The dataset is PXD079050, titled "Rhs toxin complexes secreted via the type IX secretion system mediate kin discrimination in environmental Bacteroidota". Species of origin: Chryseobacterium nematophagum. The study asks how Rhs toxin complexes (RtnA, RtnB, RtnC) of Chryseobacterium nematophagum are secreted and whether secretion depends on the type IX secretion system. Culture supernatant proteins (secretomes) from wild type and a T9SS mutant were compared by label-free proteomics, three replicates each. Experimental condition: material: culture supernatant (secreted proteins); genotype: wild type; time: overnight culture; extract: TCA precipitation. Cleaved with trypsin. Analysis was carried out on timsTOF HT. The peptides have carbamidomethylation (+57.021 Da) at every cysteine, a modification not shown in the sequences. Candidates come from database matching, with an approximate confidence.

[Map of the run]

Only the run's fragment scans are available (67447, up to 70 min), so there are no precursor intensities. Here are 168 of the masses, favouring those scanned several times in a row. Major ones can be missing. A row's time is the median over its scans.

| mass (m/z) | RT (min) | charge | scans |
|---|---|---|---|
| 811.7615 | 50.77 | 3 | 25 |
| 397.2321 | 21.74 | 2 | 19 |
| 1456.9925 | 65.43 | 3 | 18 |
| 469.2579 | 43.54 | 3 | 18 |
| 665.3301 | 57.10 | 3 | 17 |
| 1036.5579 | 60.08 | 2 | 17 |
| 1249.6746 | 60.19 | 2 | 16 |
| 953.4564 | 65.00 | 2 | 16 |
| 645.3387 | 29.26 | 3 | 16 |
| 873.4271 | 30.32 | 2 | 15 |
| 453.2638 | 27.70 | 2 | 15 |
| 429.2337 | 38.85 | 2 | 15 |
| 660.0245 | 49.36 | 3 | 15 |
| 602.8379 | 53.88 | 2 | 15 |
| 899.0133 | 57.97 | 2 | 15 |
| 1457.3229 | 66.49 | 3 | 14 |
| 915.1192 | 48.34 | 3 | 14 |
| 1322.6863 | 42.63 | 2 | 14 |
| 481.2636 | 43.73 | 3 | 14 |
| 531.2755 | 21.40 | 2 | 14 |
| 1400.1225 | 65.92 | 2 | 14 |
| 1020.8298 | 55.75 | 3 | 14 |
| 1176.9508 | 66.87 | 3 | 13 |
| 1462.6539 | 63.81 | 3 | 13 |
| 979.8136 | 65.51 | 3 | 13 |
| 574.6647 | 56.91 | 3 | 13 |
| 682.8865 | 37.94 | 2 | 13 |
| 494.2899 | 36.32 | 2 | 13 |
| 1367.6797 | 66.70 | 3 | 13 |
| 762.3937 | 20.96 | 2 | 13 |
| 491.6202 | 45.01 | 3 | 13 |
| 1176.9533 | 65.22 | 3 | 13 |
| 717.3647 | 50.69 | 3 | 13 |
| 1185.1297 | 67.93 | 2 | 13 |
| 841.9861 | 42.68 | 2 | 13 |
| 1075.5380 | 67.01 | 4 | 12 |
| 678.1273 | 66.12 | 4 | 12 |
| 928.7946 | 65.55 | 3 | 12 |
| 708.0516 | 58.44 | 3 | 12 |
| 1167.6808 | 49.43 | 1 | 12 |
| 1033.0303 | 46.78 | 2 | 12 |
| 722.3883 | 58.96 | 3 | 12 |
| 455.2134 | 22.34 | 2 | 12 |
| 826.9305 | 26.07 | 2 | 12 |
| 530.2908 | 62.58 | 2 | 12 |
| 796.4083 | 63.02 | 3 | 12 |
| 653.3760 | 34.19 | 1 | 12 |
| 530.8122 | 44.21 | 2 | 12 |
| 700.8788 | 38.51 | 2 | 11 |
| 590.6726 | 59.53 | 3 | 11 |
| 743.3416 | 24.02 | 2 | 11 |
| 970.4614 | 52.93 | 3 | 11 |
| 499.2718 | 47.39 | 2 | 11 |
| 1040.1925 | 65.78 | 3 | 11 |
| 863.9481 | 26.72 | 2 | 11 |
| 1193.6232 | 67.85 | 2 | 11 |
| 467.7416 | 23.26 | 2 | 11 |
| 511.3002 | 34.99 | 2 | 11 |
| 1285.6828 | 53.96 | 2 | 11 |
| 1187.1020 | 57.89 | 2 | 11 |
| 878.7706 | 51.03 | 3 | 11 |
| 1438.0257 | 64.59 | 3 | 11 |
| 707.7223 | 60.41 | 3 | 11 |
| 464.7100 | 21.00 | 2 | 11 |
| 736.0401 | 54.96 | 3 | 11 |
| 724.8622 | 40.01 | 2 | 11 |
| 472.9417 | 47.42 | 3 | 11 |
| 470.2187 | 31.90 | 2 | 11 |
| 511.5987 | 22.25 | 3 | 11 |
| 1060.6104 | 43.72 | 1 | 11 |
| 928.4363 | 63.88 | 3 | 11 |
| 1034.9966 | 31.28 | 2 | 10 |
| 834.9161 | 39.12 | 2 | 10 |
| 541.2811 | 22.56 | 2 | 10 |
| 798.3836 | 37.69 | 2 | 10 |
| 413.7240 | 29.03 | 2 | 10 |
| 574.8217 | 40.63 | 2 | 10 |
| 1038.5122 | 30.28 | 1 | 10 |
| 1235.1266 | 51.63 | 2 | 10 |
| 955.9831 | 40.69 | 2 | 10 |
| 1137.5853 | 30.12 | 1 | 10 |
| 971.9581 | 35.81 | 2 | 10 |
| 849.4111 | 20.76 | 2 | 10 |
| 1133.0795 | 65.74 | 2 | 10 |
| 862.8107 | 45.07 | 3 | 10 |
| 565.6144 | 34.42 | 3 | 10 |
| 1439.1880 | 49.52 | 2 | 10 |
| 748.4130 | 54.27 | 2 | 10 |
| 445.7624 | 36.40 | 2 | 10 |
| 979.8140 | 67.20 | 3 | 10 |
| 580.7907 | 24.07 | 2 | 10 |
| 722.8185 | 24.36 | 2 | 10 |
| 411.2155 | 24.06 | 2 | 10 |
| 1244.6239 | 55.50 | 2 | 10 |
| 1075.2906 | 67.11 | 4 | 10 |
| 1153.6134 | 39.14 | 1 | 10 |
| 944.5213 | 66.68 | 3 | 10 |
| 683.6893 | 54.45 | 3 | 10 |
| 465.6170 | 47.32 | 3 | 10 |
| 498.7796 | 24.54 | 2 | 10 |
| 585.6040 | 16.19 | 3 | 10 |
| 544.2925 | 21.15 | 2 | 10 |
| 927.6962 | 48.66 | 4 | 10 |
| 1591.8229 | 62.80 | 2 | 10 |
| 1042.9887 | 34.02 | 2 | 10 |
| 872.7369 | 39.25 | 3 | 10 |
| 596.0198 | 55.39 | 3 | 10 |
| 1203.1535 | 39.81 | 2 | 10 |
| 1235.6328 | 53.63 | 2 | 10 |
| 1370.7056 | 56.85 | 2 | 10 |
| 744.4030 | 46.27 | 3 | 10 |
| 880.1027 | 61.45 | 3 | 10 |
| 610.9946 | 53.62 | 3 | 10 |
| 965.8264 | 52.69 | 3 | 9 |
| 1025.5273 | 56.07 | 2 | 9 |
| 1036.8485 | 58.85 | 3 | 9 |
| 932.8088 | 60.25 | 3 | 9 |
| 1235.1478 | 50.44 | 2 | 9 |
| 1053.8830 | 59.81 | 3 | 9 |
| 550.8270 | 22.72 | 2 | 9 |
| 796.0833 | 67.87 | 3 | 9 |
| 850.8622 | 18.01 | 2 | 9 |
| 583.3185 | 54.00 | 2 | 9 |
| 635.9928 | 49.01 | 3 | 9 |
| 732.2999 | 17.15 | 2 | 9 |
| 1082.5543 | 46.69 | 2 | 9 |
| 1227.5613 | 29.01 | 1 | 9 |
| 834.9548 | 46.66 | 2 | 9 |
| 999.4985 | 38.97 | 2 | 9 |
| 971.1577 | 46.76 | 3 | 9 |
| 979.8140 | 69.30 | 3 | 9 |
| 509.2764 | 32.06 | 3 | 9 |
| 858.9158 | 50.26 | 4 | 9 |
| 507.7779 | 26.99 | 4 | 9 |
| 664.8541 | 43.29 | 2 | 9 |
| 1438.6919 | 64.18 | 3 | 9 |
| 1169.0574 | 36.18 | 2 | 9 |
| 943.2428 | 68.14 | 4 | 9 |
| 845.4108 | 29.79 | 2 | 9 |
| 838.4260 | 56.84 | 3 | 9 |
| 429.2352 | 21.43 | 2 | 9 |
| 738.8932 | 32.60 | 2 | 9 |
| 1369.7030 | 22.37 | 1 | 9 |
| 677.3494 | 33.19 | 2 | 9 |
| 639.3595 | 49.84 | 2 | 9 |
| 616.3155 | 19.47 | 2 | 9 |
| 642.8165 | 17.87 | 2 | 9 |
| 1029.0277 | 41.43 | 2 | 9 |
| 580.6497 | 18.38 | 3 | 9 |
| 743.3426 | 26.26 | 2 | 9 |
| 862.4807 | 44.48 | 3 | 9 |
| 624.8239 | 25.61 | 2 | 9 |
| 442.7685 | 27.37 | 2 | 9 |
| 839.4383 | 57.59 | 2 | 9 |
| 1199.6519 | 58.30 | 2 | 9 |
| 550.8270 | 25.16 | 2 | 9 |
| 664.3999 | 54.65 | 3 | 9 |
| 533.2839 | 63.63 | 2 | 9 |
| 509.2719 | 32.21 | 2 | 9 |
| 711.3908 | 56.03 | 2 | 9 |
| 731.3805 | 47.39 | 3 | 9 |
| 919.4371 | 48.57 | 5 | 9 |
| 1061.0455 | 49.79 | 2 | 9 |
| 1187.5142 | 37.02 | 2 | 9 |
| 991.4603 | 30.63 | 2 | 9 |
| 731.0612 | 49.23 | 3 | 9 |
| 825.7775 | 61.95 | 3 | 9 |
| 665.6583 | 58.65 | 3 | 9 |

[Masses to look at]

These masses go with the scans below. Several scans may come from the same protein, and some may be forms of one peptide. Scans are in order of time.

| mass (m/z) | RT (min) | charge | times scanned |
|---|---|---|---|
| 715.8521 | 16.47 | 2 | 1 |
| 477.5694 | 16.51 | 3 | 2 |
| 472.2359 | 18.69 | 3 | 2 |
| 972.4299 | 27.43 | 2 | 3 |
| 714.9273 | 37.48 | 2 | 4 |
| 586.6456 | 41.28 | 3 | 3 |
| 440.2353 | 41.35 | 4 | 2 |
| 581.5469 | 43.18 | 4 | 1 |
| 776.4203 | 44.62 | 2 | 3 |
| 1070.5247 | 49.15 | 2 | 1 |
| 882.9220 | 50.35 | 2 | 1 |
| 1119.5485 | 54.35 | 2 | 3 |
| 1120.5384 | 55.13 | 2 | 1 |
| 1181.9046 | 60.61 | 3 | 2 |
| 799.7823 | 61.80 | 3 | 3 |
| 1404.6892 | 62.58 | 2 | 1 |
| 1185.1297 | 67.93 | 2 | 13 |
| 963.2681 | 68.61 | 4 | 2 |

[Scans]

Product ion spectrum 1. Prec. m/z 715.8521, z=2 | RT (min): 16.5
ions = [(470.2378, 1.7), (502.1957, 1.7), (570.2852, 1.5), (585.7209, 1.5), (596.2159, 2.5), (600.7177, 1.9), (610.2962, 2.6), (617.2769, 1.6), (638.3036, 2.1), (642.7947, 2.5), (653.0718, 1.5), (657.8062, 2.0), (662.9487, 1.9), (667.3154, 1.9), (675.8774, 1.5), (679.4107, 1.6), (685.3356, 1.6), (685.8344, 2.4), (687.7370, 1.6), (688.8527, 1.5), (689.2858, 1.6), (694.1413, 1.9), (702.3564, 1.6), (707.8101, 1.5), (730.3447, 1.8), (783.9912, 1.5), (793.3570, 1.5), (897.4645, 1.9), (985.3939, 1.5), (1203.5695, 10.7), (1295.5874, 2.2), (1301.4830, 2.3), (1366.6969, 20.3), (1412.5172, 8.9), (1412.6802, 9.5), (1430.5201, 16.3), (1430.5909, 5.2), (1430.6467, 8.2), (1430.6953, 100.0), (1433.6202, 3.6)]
Hits:
1. VQSKEELM[Oxidation]HADK (very likely)
Source protein: Ferritin (D1631_01025, A0A3M7LD18)
Identified fragments:
precursor 1430.70
y10 1203.57
b11++ 642.79
y11-NH3++ 657.81
b8-CH4SO 897.46
y6 730.34
y4 470.24
y5 617.28

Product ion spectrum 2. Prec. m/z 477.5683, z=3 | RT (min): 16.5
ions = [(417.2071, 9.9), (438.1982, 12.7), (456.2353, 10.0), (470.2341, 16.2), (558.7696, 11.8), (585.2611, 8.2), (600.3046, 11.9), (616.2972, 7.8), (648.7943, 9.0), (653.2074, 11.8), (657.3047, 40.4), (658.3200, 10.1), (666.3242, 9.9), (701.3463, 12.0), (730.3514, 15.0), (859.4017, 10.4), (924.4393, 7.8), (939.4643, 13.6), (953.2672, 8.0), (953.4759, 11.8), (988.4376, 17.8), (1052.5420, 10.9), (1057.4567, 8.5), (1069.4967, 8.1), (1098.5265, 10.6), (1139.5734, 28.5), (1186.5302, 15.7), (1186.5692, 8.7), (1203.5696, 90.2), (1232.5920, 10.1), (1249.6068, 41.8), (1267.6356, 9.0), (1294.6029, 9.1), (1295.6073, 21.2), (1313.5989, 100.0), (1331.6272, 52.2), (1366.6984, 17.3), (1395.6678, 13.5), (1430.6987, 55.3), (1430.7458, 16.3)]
Same neutral mass as scan 1, in a different charge state and at about the same time. The peaks in common include that scan's y4, y6 and y10.
Hits:
1. VQSKEELM[Oxidation]HADK (near certain)
Source protein: Ferritin (D1631_01025, A0A3M7LD18)
Identified fragments:
y11-H2O 1313.60
y10 1203.57
precursor 1430.70
y11 1331.63
y11-H2O++ 657.30
y10-CH4SO 1139.57
y8 988.44
y4 470.23
y10-NH3 1186.53
y6 730.35
b6 701.35
y9++ 558.77
y9-CH4SO 1052.54
b9 1098.53
y7 859.40
precursor-CH4SO+++ 456.24
y11++ 666.32
y11-CH4SO 1267.64
y8-CH4SO 924.44

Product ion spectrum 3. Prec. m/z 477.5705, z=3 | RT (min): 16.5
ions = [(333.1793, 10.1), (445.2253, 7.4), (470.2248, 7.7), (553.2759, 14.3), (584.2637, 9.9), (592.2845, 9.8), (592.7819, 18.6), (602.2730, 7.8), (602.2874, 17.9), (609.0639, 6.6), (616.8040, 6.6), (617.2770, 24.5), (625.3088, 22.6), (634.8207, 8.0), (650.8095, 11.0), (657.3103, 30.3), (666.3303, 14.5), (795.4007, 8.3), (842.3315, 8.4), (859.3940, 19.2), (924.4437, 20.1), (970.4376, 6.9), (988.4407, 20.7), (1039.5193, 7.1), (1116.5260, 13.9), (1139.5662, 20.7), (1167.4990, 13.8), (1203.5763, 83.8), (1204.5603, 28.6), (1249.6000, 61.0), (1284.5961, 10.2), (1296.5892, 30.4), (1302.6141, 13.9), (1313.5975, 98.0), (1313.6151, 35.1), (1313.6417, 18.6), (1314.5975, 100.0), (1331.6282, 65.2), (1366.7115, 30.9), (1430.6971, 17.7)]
Same precursor as scan 2 and at about the same time. The peaks in common include that scan's y7, y8, y10 and y11.
Hits:
1. VQSKEELM[Oxidation]HADK (near certain)
Source protein: Ferritin (D1631_01025, A0A3M7LD18)
Identified fragments:
y11-NH3 1314.60
y10 1203.58
y11 1331.63
y11-H2O 1313.62
y11-H2O++ 657.31
y5 617.28
y8 988.44
y10-CH4SO 1139.57
y8-CH4SO 924.44
y7 859.39
y10++ 602.29
precursor 1430.70
y5-CH4SO 553.28
y9 1116.53
b11 1284.60
y3 333.18
y7-CH4SO 795.40
y8-H2O 970.44

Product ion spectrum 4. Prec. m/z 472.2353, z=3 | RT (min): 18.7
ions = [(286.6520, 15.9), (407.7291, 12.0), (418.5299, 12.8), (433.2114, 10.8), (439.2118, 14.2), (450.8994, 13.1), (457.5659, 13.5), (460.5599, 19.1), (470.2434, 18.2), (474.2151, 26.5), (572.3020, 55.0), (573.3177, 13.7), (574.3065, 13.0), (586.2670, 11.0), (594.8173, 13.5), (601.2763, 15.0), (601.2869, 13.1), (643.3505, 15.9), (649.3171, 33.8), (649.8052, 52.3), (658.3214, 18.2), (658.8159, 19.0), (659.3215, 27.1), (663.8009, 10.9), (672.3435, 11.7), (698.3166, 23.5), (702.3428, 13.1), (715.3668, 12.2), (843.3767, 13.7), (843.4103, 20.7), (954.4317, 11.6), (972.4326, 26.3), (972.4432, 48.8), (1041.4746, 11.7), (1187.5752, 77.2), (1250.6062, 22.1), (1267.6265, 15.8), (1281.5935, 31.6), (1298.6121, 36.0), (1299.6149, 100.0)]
Relative to scan 2, the neutral mass is about 16.00 Da lighter. Shared peaks include that scan's y4. Moved by the same mass, divided by the ion's charge: that scan's y7 to 843.41, y8 to 972.44, y10 to 1187.58, y11++ to 658.32.
Hits:
1. VQSKEELMHADK (near certain)
Source protein: Ferritin (D1631_01025, A0A3M7LD18)
Identified fragments:
y10 1187.58
b5 572.30
y11-NH3++ 649.81
y8 972.44
y11-NH3 1298.61
y11-H2O++ 649.32
b11-H2O 1250.61
y7 843.41
y4 470.24
y11++ 658.32
b5++ 286.65
y5 601.28
y8-H2O 954.43

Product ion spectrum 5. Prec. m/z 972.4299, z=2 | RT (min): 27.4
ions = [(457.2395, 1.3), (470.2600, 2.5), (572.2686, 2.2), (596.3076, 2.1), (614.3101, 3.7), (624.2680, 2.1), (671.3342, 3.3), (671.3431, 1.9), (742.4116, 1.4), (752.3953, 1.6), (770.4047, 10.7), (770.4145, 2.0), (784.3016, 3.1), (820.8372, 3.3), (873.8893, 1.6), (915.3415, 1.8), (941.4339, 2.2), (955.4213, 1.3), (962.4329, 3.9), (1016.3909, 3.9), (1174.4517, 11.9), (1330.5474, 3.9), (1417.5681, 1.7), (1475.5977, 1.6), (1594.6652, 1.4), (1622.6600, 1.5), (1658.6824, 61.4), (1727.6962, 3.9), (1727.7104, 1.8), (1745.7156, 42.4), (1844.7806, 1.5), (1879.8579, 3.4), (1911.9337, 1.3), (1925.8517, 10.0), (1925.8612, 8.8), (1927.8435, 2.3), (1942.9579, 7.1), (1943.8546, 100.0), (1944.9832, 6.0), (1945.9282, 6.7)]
Hits: no peptide assigned

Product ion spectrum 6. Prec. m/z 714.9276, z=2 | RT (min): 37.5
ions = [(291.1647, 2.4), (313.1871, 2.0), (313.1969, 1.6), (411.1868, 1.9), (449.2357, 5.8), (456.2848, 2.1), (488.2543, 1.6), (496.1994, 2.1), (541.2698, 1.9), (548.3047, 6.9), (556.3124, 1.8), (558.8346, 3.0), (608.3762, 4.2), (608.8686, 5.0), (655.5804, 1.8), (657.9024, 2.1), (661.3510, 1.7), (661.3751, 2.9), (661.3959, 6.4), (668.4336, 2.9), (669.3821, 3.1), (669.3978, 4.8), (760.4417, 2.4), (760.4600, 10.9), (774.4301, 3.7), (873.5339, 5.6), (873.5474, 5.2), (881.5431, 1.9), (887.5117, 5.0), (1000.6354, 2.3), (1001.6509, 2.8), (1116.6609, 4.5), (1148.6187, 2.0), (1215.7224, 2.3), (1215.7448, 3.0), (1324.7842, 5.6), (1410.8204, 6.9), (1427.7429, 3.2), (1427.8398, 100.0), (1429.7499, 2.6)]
Hits:
1. NVVDKIVLVSASGK (near certain)
Source protein: Isoleucine--tRNA ligase (ileS, A0A3M7LEV7)
Identified fragments:
y8 760.46
y6 548.30
y7 661.40
y5 449.24
y9 873.53
b6 669.40
y11 1116.66
y12++ 608.38
y11++ 558.83
y10 1001.65
y3 291.16
y12 1215.72
int. VDKI 456.28
y13++ 657.90
b3 313.19
b4-NH3 411.19
b8 881.54
b5 556.31

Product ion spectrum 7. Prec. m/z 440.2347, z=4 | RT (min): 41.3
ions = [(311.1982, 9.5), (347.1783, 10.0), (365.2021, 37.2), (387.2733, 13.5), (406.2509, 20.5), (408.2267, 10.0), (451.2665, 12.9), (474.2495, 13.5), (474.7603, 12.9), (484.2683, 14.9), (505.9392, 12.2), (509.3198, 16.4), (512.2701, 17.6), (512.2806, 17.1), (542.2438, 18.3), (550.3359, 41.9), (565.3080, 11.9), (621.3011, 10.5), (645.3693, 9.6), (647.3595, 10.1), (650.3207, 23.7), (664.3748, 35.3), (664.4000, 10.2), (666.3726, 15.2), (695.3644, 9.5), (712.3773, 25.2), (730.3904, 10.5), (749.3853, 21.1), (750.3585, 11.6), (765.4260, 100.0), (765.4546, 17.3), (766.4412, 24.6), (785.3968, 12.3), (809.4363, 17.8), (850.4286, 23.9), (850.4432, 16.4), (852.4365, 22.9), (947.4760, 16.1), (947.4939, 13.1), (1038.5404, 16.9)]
Hits:
1. VTVNIHFPTVEDMKK (very likely)
Source protein: SRPBCC domain-containing protein (D1632_03070, A0A3M7LDZ8)
Identified fragments:
b6 664.37
y7 850.43
y5 650.32
y6 749.39
y3 406.25
y8++ 474.25
y8 947.49
b6-NH3 647.36

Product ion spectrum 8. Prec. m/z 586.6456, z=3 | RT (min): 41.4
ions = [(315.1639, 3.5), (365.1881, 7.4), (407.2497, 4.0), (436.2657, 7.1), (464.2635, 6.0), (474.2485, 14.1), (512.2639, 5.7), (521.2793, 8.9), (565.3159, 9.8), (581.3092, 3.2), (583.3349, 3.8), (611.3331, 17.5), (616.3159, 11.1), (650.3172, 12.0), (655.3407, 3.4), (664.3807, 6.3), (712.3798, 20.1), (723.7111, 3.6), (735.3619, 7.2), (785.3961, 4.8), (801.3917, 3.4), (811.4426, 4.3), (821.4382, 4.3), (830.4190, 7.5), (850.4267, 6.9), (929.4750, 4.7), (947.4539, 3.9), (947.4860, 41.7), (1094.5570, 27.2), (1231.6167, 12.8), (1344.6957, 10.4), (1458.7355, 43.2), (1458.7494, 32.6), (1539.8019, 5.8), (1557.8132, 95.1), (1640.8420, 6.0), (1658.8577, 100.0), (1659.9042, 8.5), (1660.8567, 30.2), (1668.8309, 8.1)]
The same neutral mass as scan 7, at another charge and at about the same time. Shared peaks include that scan's b6, y5, y7, y8 and y8++.
Hits:
1. VTVNIHFPTVEDMKK (near certain)
Source protein: SRPBCC domain-containing protein (D1632_03070, A0A3M7LDZ8)
Identified fragments:
y14 1658.86
y13 1557.81
y12 1458.74
y8 947.49
y9 1094.56
y8++ 474.25
y10 1231.62
y5 650.32
y10++ 616.32
y11 1344.70
y4 521.28
y7 850.43
b6 664.38
y14-H2O 1640.84
int. VNIH 464.26
y13-H2O 1539.80
int. NIHF 512.26
y8-H2O 929.48
b7 811.44
int. TVN 315.16

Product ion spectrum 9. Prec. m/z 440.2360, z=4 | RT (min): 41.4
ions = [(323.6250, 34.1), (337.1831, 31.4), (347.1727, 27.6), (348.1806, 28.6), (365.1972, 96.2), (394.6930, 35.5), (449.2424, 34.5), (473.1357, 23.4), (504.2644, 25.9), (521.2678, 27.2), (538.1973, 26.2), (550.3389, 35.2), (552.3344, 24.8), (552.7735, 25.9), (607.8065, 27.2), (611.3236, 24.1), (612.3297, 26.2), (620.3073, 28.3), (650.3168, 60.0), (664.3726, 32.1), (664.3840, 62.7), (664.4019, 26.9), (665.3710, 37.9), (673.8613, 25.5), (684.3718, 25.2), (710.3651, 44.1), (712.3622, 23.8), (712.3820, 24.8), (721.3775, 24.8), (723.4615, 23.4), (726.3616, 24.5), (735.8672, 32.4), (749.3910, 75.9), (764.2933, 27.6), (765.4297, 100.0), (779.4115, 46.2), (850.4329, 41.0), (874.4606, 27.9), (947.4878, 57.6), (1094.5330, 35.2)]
Same neutral mass as scan 8, in a different charge state and at about the same time. Recurring here: scan 8's b6, y4, y5, y7 and y8.
Hits:
1. VTVNIHFPTVEDMKK (near certain)
Source protein: SRPBCC domain-containing protein (D1632_03070, A0A3M7LDZ8)
Identified fragments:
y6 749.39
y5 650.32
y8 947.49
y13++ 779.41
y7 850.43
b6 664.37
y4 521.27
y10-NH3++ 607.81

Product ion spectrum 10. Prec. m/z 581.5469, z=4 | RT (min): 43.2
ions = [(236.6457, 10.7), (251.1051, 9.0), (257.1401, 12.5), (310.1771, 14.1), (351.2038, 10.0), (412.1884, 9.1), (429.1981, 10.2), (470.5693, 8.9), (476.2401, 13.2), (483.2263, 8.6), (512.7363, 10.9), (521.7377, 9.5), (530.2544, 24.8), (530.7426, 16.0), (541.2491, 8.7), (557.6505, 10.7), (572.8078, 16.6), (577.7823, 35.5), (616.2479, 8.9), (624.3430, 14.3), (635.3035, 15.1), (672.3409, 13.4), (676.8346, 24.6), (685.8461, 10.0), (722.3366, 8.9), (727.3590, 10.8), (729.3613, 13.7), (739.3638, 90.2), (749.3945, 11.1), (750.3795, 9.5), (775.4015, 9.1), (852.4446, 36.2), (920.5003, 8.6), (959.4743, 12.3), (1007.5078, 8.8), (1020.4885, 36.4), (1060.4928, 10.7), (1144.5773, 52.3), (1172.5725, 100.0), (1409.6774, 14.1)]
Hits:
1. HFTDDRISSLPTTLDINSYK (near certain)
Source protein: RagB/SusD family nutrient uptake outer membrane protein (D1632_03600, A0A3M7LG37)
Identified fragments:
b10 1172.57
y6 739.36
a10 1144.58
y7 852.44
b10-H2O++ 577.78
b9++ 530.25
b12-H2O++ 676.83
b11++ 635.30
y5 624.34
y2 310.18
y19+++ 729.36
a2 257.14
b13-H2O++ 727.36
b12++ 685.85
b9-NH3++ 521.74
b4++ 251.11
y6-NH3 722.34
b5 616.25
b18++ 1007.51

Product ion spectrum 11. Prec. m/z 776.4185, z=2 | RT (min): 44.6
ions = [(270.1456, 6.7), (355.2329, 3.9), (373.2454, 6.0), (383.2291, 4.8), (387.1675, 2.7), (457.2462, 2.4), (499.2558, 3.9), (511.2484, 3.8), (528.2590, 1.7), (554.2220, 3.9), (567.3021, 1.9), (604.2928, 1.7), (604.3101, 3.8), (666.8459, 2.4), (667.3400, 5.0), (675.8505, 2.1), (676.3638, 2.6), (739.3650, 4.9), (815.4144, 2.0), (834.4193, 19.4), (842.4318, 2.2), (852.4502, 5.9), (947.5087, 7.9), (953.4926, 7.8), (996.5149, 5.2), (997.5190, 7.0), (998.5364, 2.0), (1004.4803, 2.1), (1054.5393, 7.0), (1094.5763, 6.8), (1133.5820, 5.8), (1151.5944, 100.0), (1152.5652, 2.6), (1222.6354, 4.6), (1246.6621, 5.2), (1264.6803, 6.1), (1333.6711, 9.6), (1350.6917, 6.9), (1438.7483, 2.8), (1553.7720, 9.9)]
Hits:
1. ISSLPTTLDINSYK (near certain)
Source protein: RagB/SusD family nutrient uptake outer membrane protein (D1632_03600, A0A3M7LG37)
Identified fragments:
y10 1151.59
y8 953.49
y9 1054.54
b3-H2O 270.15
y11 1264.68
y7 852.45
y10-H2O 1133.58
y11-H2O 1246.66
y6 739.37
b4-H2O 383.23
y4 511.25
y13 1438.75
y12++ 676.36
y10-H2O++ 567.30

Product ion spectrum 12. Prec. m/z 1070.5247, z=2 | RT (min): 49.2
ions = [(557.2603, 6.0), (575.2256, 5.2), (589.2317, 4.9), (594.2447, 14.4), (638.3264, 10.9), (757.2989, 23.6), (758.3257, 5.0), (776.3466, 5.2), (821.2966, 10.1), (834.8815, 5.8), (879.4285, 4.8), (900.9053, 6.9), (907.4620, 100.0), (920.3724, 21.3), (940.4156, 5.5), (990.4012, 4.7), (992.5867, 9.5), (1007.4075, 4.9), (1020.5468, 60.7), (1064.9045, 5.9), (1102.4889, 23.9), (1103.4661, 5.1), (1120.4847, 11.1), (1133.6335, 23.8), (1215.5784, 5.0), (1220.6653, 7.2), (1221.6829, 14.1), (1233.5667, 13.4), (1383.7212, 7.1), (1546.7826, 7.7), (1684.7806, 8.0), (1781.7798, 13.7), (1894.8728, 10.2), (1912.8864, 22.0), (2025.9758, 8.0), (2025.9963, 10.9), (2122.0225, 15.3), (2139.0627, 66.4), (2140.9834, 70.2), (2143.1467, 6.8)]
Hits:
1. VSEDYYYSILPTATQYAR (very likely)
Source protein: PglZ domain-containing protein (D1632_06725, A0A3M7LCT1)
Identified fragments:
y8 907.46
y9 1020.55
y10 1133.63
b6 757.30
b7 920.37
b5 594.24
b10 1233.57
b9 1120.48
y5 638.33
b16 1894.87
y13 1546.78
y11 1220.67
y12 1383.72
b8 1007.41

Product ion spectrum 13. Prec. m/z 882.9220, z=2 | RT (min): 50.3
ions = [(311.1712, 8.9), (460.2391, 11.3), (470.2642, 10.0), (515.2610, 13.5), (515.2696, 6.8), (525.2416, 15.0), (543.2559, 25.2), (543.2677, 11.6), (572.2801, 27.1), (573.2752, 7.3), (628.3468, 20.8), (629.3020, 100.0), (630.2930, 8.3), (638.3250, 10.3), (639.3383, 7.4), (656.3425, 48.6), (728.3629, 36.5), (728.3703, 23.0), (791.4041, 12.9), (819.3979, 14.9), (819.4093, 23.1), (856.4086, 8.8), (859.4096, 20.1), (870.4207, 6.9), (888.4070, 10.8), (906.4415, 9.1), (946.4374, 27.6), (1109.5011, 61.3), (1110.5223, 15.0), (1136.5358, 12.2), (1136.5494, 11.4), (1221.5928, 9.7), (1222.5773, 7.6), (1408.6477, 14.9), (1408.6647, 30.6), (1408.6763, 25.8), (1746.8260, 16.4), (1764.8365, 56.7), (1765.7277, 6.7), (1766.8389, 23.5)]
Hits:
1. EGGIWLYSMVGPNGER (near certain)
Source protein: SRPBCC domain-containing protein (D1632_03070, A0A3M7LDZ8)
Identified fragments:
y6 629.30
y10 1109.50
precursor 1764.84
b6 656.34
y12 1408.66
y9 946.44
y5 572.28
b5 543.26
y7 728.37
a6 628.35
y8 859.41
b5-H2O 525.24
b7 819.40
a5 515.26
a7 791.40
b10 1136.55
b6-H2O 638.33
b8 906.44
y11 1222.58

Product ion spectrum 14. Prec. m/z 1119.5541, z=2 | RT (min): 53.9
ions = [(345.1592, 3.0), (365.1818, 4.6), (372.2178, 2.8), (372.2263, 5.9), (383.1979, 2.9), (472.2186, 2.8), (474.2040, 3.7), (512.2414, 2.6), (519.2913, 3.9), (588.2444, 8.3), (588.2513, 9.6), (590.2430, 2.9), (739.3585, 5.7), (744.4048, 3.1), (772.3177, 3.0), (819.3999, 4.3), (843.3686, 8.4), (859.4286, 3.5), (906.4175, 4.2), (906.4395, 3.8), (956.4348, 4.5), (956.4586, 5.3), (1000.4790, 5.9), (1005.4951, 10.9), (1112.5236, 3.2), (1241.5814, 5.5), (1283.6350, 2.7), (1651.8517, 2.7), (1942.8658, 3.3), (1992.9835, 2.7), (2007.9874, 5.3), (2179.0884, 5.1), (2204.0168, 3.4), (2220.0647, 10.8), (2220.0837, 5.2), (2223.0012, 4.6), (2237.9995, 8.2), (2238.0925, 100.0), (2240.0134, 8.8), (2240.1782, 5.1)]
Hits:
1. MVNENPSALYLFDQELAQR (very likely)
Source protein: Ferritin (D1631_01025, A0A3M7LD18)
Identified fragments:
precursor 2238.09
b8 843.37
b5 588.24
b9 956.46
y17 2007.99
b4 474.20
y7 859.43
y6 744.40
b7 772.32
b3 345.16

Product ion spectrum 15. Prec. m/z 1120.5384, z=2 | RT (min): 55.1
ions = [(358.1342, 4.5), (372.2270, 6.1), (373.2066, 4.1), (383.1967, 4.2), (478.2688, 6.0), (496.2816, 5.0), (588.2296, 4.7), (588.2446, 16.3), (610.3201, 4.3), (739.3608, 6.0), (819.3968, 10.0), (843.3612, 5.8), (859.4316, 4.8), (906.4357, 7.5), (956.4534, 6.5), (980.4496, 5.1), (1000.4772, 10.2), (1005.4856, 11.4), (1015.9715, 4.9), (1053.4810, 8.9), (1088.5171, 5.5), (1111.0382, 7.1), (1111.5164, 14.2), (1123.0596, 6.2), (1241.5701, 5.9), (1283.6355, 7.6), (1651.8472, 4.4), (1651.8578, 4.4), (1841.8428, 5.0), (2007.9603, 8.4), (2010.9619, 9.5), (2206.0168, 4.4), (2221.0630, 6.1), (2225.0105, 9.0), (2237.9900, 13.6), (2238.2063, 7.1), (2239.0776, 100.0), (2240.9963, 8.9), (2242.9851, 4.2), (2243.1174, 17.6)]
Hits:
1. MVNENPSALYLFDQELAQ[Deamidated]R at M+1 (long shot)
Source protein: Ferritin (D1631_01025, A0A3M7LD18), if the peptide is right
Identified fragments:
precursor 2239.08
b5 588.24
precursor-NH3++ 1111.52
y10 1283.64
precursor-H2O++ 1111.04
b9 956.45
b8 843.36
y14 1651.85

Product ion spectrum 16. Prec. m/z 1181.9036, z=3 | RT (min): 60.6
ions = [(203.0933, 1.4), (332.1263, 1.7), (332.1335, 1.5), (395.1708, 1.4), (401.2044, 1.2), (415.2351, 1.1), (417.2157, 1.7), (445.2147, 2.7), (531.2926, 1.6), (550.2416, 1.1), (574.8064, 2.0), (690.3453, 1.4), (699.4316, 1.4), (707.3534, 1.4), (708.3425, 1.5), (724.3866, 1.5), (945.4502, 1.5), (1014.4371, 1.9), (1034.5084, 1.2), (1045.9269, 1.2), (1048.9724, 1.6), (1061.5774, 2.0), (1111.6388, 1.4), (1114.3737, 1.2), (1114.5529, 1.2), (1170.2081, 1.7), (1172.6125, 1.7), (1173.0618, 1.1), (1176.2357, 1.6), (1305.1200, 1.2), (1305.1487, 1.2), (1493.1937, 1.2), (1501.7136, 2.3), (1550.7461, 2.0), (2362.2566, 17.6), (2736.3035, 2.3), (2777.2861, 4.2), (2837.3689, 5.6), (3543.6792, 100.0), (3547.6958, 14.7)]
Hits:
1. AMEIVYTETELAHYMENAVEASPEHPVLVDR (toss-up)
Source protein: Carbamoyl phosphate synthase large chain (carB, A0A3M7TH00), if the peptide is right
Identified fragments:
precursor 3543.68
y25 2837.37
b4 445.21
y24 2736.30
y10++ 574.81
y9 1061.58
a4 417.22
b3 332.13
b18++ 1048.97
precursor-NH3+++ 1176.24
y9++ 531.29
y13++ 724.39
b6 707.35

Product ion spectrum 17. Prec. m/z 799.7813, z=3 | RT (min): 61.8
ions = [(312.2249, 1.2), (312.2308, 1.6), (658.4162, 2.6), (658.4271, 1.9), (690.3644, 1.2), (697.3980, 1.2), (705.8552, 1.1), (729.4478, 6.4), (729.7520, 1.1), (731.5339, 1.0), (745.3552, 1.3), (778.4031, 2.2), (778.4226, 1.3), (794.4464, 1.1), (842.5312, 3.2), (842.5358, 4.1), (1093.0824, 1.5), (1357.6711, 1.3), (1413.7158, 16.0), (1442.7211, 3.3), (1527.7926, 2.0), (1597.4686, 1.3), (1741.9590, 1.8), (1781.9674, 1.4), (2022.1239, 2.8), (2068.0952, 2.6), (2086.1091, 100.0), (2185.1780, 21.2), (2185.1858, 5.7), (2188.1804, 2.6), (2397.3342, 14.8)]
Hits:
1. VLVPVM[Oxidation]DSKAEEQILAVADLIK (very likely)
Source protein: Isoleucine--tRNA ligase (ileS, A0A3M7LEV7)
Identified fragments:
y19 2086.11
y20 2185.18
precursor 2397.33
y7 729.45
y8 842.54
b13 1442.72
y19-CH4SO 2022.12
y6 658.42
y19-H2O 2068.10
b14++ 778.40
b3 312.23
y20++ 1093.08

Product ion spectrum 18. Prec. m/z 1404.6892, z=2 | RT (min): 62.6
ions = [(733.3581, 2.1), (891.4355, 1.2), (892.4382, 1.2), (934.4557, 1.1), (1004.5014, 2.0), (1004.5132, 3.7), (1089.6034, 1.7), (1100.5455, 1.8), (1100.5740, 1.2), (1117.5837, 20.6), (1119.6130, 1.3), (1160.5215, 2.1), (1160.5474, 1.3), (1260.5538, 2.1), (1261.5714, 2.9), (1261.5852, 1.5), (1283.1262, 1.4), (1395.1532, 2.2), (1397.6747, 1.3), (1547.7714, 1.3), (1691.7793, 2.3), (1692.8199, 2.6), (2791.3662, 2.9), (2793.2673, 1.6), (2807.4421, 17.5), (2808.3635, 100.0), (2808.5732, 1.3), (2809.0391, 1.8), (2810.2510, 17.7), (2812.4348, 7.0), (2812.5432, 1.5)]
Hits:
1. LAGTQYEQLIPWFTPNDTPENAFR (very likely)
Source protein: Isoleucine--tRNA ligase (ileS, A0A3M7LEV7)
Identified fragments:
precursor 2808.36
b10 1117.58
y14 1691.78
y10 1160.52
y6 733.36
b9 1004.50
y11 1261.59
y19-H2O++ 1160.55
b13 1547.77
b8 iso1 892.44
b8 891.44
b10-NH3 1100.57

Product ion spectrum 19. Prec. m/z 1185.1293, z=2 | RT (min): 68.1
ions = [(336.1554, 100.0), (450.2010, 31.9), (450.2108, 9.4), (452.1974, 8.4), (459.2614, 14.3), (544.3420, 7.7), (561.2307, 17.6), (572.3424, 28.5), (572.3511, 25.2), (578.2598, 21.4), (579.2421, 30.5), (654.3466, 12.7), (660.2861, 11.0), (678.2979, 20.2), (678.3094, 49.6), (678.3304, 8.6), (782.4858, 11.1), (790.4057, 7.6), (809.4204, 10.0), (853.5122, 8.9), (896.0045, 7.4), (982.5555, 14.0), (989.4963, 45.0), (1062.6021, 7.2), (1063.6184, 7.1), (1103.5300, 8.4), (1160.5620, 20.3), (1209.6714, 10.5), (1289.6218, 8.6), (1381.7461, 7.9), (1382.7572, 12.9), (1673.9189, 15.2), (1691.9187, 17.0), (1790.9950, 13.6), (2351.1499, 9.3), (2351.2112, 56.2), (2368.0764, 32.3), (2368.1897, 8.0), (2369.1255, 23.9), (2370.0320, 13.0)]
Hits:
1. FTLPIPLAEVQGNPTIVQ[Deamidated]NPGY (very likely)
2. FTLPIPLAEVQGNPTIVQN[Deamidated]PGY (long shot)
The site of the modification is ambiguous.
Source protein: RagB/SusD family nutrient uptake outer membrane protein (D1632_03600, A0A3M7LG37)
Identified fragments under the best match:
y3 336.16
y6 678.31
y9 989.50
y4 450.20
y5 579.24
b5 572.34
y11 1160.56
b16 1691.92
b16-H2O 1673.92
b4 459.26
b9 982.56
b17 1791.00
int. PTIVQ[Deamidated]N 654.35
b7 782.49
b11 1209.67
b8 853.51
y10 1103.53
b10-H2O 1063.62

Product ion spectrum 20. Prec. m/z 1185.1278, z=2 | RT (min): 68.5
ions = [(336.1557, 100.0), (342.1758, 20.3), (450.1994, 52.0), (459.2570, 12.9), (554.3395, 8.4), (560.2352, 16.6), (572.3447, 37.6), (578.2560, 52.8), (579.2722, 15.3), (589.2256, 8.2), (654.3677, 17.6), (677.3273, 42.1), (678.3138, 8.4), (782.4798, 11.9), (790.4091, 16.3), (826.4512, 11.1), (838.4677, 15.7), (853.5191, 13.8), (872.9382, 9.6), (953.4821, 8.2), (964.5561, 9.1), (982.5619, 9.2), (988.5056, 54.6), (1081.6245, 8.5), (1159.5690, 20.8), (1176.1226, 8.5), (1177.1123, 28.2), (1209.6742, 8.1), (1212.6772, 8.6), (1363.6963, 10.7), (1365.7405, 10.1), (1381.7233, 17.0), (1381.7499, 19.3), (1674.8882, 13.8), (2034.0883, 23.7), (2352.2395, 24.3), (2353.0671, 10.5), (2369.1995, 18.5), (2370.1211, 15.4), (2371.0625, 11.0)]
The same precursor as scan 19 and at about the same time. A modification may sit on another residue here, which would move the fragments between the two sites. Shared peaks include that scan's b4, b5, b7, b8, b9, y3 and y4.
Hits:
1. FTLPIPLAEVQ[Deamidated]GNPTIVQNPGY (very likely)
2. FTLPIPLAEVQGN[Deamidated]PTIVQNPGY (long shot)
The site of the modification is ambiguous.
Source protein: RagB/SusD family nutrient uptake outer membrane protein (D1632_03600, A0A3M7LG37)
Identified fragments under the best match:
y3 336.16
y9 988.51
y5 578.26
y4 450.20
y6 677.33
b5 572.34
b19 2034.09
y11 1159.57
int. VQN 342.18
b13 1381.72
y7 790.41
b16-H2O 1674.89
b8 853.52
b4 459.26
b7 782.48
b9 982.56
b9-H2O 964.56
b10 1081.62
precursor-H2O++ 1176.12
b5-H2O 554.34

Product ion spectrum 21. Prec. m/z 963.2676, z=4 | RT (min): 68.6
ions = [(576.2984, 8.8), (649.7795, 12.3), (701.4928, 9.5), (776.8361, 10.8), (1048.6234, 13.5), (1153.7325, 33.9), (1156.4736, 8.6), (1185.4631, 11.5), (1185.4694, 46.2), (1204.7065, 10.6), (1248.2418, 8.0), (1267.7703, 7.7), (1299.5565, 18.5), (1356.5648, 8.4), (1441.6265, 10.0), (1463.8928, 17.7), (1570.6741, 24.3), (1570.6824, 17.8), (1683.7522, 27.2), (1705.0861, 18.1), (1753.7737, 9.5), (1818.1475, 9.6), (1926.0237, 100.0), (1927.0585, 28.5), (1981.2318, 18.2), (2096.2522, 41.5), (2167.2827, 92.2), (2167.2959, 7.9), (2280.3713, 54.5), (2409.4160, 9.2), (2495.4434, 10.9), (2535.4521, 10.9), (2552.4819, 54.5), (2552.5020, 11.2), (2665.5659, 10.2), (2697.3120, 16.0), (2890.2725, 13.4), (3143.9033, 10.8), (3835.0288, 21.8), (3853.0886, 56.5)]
Hits:
1. SEEEHIMEEAIGSQIADYILKPVNPNQILLSLKK (very likely)
Source protein: PglZ domain-containing protein (D1632_06725, A0A3M7LCT1)
Identified fragments:
y19 2167.28
y20 2280.37
y23 2552.48
b10 1185.47
y18 2096.25
y10 1153.73
b15 1683.75
b14 1570.67
y17 1981.23
y15 1705.09
y13 1463.89
b24 2697.31
y18++ 1048.62
b11++ 649.78
y22 2495.44
y23-NH3 2535.45
b14-H2O++ 776.84
y21++ 1204.71
y24 2665.57
y16 1818.15
y6 701.49
y22++ 1248.24
y11 1267.77

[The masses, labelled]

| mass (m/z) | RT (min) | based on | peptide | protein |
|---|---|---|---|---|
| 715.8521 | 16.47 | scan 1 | VQSKEELM[Oxidation]HADK | Ferritin (A0A3M7LD18) |
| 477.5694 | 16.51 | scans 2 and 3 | VQSKEELM[Oxidation]HADK | Ferritin (A0A3M7LD18) |
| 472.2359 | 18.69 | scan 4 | VQSKEELMHADK | Ferritin (A0A3M7LD18) |
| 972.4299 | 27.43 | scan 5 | unknown | - |
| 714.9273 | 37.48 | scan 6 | NVVDKIVLVSASGK | ileS |
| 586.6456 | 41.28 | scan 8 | VTVNIHFPTVEDMKK | SRPBCC domain-containing protein (A0A3M7LDZ8) |
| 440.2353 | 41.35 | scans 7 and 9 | VTVNIHFPTVEDMKK | SRPBCC domain-containing protein (A0A3M7LDZ8) |
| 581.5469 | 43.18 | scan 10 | HFTDDRISSLPTTLDINSYK | RagB/SusD family nutrient uptake outer membrane protein (A0A3M7LG37) |
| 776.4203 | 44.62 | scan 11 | ISSLPTTLDINSYK | RagB/SusD family nutrient uptake outer membrane protein (A0A3M7LG37) |
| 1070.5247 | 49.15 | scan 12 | VSEDYYYSILPTATQYAR | PglZ domain-containing protein (A0A3M7LCT1) |
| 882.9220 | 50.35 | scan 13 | EGGIWLYSMVGPNGER | SRPBCC domain-containing protein (A0A3M7LDZ8) |
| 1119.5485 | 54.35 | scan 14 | MVNENPSALYLFDQELAQR | Ferritin (A0A3M7LD18) |
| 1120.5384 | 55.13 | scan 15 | MVNENPSALYLFDQELAQ[Deamidated]R at M+1 (only a guess) | Ferritin (A0A3M7LD18), if the peptide is right |
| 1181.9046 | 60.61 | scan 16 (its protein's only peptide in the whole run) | AMEIVYTETELAHYMENAVEASPEHPVLVDR (uncertain) | carB, if the peptide is right (rests on one peptide) |
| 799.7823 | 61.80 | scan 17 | VLVPVM[Oxidation]DSKAEEQILAVADLIK | ileS |
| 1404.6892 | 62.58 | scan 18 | LAGTQYEQLIPWFTPNDTPENAFR | ileS |
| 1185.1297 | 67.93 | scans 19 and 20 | FTLPIPLAEVQGNPTIVQ[Deamidated]NPGY (site uncertain) | RagB/SusD family nutrient uptake outer membrane protein (A0A3M7LG37) |
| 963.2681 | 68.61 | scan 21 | SEEEHIMEEAIGSQIADYILKPVNPNQILLSLKK | PglZ domain-containing protein (A0A3M7LCT1) |

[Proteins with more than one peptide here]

- Scans 1, 2, 3, 4 and 14: 2 peptides of Ferritin (D1631_01025, A0A3M7LD18). These scans cover residues 45-56 and 143-161 of its 169 residues. Scan 15 may belong here too.
- Scans 6, 17 and 18: 3 peptides of Isoleucine--tRNA ligase (ileS, A0A3M7LEV7). These scans cover residues 318-341, 581-594 and 919-940 of its 1129 residues.
- Scans 7, 8, 9 and 13: 2 peptides of SRPBCC domain-containing protein (D1632_03070, A0A3M7LDZ8). These scans cover residues 59-74 and 125-139 of its 163 residues.
- Scans 10, 11, 19 and 20: 3 peptides of RagB/SusD family nutrient uptake outer membrane protein (D1632_03600, A0A3M7LG37). These scans cover residues 495-536 of its 536 residues.
- Scans 12 and 21: 2 peptides of PglZ domain-containing protein (D1632_06725, A0A3M7LCT1). These scans cover residues 83-116 and 254-271 of its 514 residues.